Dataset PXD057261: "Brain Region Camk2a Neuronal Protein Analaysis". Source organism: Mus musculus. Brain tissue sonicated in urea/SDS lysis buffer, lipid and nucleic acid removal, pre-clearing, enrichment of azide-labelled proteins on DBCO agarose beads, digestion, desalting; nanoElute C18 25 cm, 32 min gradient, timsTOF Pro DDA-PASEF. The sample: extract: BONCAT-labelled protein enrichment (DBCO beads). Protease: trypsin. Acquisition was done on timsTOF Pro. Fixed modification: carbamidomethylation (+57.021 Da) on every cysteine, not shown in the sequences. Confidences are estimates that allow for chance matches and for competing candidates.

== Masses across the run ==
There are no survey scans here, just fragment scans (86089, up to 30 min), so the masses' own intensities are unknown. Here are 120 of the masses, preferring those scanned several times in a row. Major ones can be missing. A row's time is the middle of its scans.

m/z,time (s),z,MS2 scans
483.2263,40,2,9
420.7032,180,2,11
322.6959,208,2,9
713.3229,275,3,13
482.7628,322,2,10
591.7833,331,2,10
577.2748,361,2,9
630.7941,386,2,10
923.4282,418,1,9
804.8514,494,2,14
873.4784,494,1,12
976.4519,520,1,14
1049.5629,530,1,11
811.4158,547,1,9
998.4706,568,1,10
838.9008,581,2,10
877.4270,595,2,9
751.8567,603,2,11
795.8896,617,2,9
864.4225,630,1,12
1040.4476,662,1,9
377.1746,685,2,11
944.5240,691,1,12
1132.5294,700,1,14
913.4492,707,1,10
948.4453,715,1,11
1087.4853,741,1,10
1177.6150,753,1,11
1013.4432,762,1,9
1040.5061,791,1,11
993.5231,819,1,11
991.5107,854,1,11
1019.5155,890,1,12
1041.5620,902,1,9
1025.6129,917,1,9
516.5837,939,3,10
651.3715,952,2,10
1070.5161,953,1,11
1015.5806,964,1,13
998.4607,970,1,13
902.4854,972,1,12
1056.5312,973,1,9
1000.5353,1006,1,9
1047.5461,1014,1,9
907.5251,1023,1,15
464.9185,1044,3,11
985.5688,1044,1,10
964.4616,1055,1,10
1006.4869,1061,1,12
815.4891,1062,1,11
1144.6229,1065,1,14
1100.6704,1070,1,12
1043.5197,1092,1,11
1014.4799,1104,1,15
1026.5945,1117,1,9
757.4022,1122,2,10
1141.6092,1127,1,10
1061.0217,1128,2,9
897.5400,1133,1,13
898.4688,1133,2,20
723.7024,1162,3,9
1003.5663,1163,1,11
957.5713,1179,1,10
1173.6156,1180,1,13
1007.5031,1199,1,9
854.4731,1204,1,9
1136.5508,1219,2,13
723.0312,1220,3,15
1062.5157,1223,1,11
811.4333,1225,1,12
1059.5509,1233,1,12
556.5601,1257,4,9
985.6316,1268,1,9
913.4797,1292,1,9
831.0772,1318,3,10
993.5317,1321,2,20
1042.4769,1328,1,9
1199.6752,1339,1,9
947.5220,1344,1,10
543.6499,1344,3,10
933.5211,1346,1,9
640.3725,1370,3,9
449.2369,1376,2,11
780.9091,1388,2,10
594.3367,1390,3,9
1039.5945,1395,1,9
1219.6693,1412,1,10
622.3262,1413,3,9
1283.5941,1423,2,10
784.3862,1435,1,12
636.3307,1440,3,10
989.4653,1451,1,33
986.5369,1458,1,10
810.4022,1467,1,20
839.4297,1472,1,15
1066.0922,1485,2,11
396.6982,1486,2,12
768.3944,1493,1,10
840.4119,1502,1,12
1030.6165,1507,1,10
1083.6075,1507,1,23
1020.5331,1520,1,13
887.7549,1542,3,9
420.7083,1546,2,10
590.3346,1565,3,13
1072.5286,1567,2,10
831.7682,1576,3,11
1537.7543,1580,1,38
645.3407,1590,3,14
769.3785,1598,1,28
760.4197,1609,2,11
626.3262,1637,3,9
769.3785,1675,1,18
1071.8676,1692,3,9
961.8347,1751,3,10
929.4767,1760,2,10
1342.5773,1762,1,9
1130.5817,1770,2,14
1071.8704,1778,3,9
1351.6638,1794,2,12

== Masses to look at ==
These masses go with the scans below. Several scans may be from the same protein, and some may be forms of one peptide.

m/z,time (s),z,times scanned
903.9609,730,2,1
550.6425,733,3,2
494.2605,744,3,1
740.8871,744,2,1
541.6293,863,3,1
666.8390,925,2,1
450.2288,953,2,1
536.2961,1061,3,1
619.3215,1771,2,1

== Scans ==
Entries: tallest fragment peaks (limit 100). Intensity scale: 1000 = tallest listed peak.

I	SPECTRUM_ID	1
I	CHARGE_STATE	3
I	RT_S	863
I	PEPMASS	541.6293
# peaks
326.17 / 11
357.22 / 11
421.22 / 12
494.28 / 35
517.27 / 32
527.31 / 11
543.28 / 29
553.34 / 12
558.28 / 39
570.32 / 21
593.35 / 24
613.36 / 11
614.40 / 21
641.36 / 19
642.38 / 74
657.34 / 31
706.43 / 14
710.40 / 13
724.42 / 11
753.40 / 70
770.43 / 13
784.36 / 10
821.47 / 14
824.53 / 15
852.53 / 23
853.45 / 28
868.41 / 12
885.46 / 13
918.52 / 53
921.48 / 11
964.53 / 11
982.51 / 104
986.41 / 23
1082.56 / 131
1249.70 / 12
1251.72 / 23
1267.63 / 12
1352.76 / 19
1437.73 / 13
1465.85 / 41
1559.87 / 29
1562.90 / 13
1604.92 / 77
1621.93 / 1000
Leading candidate: KQVEGVPDLVHVM(ox)R [firm]
Peak labels: y3-CH4SO (357.22); y3 (421.22); y4-CH4SO (494.28); y4 (558.28); y5-CH4SO (593.35); b6 (641.36); y5 (657.34); y6-CH4SO (706.43); y6-NH3 (753.40); y6 (770.43); b8 (853.45); y7 (885.46); y8-CH4SO (918.52); y8 (982.51); y11 (1267.63)
Probably co-isolated: RLTISAPLPRPTSGR (3+, m/z 541.32): y5 (517.27); b8 (852.53); y13 (1352.76); y14 (1465.85)

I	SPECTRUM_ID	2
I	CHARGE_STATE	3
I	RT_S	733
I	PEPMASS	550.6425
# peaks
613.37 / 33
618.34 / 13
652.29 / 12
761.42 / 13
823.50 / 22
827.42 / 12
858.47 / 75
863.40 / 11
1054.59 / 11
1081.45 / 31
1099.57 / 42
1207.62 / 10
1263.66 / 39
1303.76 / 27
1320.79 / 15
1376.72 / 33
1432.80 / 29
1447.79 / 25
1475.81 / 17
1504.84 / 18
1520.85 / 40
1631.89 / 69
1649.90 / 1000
Leading candidate: EAEANRRPLPELVR [firm]
Peak labels: y5 (613.37); y7 (823.50); b7 (827.42); b11 (1263.66); y11-NH3 (1303.76); y11 (1320.79); b12 (1376.72); y12-NH3 (1432.80); b13 (1475.81); y13 (1520.85); prec (1649.90)

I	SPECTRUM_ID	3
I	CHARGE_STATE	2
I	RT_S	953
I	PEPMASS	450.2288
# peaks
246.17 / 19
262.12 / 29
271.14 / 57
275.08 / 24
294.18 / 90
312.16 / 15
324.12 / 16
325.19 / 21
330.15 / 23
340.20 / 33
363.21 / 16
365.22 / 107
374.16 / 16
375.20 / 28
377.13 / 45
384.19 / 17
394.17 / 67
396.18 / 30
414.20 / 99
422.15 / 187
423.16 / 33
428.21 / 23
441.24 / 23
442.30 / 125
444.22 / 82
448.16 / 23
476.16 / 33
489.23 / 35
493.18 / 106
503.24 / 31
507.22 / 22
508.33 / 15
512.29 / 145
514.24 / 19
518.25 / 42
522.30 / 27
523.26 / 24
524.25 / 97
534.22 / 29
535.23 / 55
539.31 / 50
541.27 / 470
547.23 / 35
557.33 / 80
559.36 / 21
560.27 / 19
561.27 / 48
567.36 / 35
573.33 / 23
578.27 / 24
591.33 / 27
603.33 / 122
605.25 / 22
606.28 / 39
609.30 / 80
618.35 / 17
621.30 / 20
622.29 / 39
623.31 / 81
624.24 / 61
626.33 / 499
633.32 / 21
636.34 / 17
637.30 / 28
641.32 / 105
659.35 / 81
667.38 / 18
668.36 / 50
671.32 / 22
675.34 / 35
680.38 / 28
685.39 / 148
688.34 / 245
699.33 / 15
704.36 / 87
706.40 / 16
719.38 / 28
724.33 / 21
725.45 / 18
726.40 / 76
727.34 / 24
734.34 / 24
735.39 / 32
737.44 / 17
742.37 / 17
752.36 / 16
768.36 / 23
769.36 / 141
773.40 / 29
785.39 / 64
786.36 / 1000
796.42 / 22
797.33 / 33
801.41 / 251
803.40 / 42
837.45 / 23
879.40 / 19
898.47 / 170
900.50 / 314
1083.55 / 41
Leading candidate: LCNFAFK [firm]
Peak labels: y2 (294.18); y3 (365.22); int(CNF) (422.15); int(CNFA) (493.18); y4 (512.29); b4 (535.23); b5 (606.28); y5-NH3 (609.30); y5 (626.33); y6 (786.36)

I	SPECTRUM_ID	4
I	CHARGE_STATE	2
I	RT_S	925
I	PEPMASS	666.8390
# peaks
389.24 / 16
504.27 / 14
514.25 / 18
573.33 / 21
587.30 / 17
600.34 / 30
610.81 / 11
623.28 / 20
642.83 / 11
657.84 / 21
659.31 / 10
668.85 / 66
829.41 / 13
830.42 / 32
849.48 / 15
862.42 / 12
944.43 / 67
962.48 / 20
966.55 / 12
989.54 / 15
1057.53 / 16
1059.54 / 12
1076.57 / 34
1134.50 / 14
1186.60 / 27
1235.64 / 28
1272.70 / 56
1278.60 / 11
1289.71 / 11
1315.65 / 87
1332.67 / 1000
Leading candidate: (fo)-SRLEVTDDLEK [speculative] or S(fo)RLEVTDDLEK [speculative]
Peak labels for the leading candidate: y3 (389.24); y4 (504.27); b4 (514.25); prec-H2O^2 (657.84); b7 (829.41); b8 (944.43); b9 (1057.53); prec (1332.67)

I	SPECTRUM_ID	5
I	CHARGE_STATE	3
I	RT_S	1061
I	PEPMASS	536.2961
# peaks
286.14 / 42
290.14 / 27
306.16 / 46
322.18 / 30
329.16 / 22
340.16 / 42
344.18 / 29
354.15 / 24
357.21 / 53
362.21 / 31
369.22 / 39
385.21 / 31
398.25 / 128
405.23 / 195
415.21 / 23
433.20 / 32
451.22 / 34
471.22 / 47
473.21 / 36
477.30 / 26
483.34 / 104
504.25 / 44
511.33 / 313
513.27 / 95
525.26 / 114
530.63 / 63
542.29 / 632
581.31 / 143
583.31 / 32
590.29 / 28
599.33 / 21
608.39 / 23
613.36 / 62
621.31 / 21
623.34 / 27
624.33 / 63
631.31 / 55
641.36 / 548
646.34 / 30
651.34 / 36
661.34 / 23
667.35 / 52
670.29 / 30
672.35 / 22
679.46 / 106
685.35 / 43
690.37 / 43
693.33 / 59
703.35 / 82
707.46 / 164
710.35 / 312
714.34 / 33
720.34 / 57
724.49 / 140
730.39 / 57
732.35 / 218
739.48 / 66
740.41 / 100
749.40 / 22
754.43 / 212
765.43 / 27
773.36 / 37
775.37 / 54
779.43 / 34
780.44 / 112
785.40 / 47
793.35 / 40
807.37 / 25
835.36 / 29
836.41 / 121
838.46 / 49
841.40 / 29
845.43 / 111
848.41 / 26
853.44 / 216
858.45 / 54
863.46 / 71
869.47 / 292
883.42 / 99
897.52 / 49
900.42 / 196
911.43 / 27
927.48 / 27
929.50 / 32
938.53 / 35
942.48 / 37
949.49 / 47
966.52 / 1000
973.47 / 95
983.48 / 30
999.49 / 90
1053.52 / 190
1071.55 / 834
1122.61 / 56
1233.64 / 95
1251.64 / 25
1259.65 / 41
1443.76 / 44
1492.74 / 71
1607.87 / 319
Relative to scan 1, the neutral mass is about 16.00 Da lighter. Shared peaks include that scan's b6 and b8. Shifted by that mass: scan 1's y3 to 405.23, y6 to 754.43, y7 to 869.47, y11 to 1251.64.
Leading candidate: KQVEGVPDLVHVMR [firm]
Peak labels: int(VEG) (286.14); y2 (306.16); int(VEGV) (385.21); y3 (405.23); b5-NH3 (525.26); prec-NH3^3 (530.63); b5 (542.29); b6-H2O (623.34); b6-NH3 (624.33); b6 (641.36); y12-NH3^2 (667.35); y6 (754.43); b8-NH3 (836.41); b8 (853.44); y7 (869.47); a9 (938.53); b9-NH3 (949.49); b9 (966.52); y10 (1122.61); y11-H2O (1233.64); y11 (1251.64)
Probably co-isolated: RLQLPVWEYKDR (3+, m/z 534.96): y2 (290.14); b3 (398.25); b4 (511.33); y4 (581.31); b5 (608.39); b6 (707.46); y5 (710.35)

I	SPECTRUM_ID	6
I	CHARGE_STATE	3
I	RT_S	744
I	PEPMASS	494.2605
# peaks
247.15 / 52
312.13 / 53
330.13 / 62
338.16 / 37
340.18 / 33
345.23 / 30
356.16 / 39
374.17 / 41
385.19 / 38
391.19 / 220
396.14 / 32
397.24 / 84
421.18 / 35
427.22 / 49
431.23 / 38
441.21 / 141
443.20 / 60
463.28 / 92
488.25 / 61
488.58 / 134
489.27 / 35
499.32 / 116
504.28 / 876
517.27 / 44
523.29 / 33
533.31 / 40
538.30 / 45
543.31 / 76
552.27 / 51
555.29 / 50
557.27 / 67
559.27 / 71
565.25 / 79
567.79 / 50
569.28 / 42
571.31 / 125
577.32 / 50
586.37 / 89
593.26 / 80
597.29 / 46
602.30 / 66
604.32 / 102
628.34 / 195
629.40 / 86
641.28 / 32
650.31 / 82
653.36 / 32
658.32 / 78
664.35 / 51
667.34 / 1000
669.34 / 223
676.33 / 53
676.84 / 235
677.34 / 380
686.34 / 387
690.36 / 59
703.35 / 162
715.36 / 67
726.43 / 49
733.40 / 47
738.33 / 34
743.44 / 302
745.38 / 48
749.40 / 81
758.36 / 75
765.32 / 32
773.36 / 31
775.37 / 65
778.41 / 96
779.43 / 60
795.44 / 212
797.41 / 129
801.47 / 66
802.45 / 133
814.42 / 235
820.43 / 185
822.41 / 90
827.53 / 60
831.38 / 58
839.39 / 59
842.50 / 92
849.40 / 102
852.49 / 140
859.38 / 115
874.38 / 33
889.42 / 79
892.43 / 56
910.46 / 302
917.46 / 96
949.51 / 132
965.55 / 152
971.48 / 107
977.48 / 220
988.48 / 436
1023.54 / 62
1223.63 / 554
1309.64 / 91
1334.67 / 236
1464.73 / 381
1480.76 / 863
Leading candidate: KEAELDKYLESR [firm]
Peak labels: int(EAE) (330.13); y3-NH3 (374.17); y3 (391.19); prec-H2O^3 (488.25); prec-NH3^3 (488.58); y4 (504.28); a5 (543.31); y9-H2O^2 (567.79); b5 (571.31); y5-NH3 (650.31); y5 (667.34); y11^2 (676.84); y11^2 13C (677.34); b6 (686.34); y6-NH3 (778.41); y6 (795.44); b7-NH3 (797.41); b7 (814.42); y7 (910.46); y8 (1023.54); y10 (1223.63); y11-H2O (1334.67); prec (1480.76)

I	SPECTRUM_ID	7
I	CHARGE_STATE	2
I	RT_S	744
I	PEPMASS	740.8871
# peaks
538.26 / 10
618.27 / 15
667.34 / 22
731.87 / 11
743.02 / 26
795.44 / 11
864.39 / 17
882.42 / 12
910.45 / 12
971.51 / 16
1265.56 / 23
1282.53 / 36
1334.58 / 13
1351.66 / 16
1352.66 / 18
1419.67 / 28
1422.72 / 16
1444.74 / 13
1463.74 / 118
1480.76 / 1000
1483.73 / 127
The same neutral mass as scan 6, at another charge and at about the same time. Shared peaks include scan 6's y5, y6 and y7.
Leading candidate: KEAELDKYLESR [good]
Peak labels: y5 (667.34); prec-H2O^2 (731.87); y6 (795.44); y7 (910.45); y11 (1352.66); prec (1480.76)

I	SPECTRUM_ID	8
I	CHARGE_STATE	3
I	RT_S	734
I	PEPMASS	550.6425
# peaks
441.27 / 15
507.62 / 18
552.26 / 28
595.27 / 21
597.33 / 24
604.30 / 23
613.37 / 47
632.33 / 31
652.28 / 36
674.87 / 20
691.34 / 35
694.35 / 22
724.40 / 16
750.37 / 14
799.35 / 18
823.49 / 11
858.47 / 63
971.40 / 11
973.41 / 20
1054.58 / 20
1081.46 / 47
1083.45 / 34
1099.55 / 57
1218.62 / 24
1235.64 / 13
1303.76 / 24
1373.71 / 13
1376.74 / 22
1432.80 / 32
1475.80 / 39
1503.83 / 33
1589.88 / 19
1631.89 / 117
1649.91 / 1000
Same precursor as scan 2 and at about the same time. Shared peaks include scan 2's b12, b13 and y5.
Leading candidate: EAEANRRPLPELVR [good]
Peak labels: y13^3 (507.62); y5 (613.37); b11^2 (632.33); y11-NH3 (1303.76); b12 (1376.74); y12-NH3 (1432.80); b13 (1475.80); y13-NH3 (1503.83); prec (1649.91)

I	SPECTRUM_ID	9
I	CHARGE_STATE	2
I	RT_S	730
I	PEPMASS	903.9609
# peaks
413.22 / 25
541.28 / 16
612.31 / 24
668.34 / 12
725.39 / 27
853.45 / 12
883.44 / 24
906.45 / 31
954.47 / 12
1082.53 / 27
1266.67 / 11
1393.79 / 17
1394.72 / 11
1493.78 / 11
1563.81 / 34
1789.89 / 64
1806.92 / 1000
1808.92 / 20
Leading candidate: NQAVQALQATNHNLER [firm]
Peak labels: b4 (413.22); b5 (541.28); b6 (612.31); y5 (668.34); b7 (725.39); b8 (853.45); y7 (883.44); y8 (954.47); y9 (1082.53); y11 (1266.67); y12 (1394.72); y13 (1493.78); prec (1806.92)

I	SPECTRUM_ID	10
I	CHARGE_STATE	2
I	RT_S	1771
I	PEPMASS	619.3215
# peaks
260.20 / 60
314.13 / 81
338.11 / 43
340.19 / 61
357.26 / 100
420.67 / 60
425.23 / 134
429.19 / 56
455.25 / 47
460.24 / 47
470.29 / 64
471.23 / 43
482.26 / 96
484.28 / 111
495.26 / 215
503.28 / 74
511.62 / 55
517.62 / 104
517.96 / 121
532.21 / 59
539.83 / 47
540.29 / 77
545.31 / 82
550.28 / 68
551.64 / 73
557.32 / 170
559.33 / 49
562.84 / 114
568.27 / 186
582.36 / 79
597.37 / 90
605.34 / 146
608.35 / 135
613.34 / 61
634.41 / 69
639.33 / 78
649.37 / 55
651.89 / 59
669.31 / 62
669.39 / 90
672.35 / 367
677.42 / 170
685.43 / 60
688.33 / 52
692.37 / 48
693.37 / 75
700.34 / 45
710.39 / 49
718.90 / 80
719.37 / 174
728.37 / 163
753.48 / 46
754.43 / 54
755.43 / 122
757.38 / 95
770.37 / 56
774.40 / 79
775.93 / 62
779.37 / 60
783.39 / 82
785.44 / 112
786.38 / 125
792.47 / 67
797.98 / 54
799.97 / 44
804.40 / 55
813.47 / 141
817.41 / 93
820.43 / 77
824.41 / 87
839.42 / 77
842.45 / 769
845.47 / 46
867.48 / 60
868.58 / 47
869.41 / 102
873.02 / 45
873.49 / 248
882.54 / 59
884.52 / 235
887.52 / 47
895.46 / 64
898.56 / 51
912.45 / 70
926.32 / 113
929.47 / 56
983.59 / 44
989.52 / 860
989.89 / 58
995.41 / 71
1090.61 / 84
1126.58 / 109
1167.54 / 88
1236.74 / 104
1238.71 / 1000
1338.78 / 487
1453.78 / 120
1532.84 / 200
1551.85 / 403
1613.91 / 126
Leading candidate: FTFGLDWVPR [firm]
Peak labels: y8^2 (495.26); y4-NH3 (540.29); y4 (557.32); y5 (672.35); y6 (785.44); y7 (842.45); y8 (989.52)

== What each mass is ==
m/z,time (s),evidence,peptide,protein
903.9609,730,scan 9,NQAVQALQATNHNLER,Usp13
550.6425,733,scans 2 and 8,EAEANRRPLPELVR,Usp13
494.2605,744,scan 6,KEAELDKYLESR,Ppm1a
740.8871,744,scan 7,KEAELDKYLESR,Ppm1a
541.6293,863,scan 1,KQVEGVPDLVHVM(ox)R,Ppm1a
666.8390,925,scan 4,(fo)-SRLEVTDDLEK (only a guess),"Ppm1a, if the peptide is right"
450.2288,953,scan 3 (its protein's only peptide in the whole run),LCNFAFK,Hivep2 (rests on one peptide)
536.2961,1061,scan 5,KQVEGVPDLVHVMR,Ppm1a
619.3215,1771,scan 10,FTFGLDWVPR,Usp13

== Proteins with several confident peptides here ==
- Scans 1, 5, 6 and 7: 2 peptides of Protein phosphatase 1A (Ppm1a, P49443). These scans cover residues 304-315 and 322-335 of its 382 residues. Scan 4 may belong here too.
- Scans 2, 8, 9 and 10: 3 peptides of Ubiquitin carboxyl-terminal hydrolase 13 (Usp13, Q5BKP2). These scans cover residues 521-534, 586-595 and 739-754 of its 858 residues.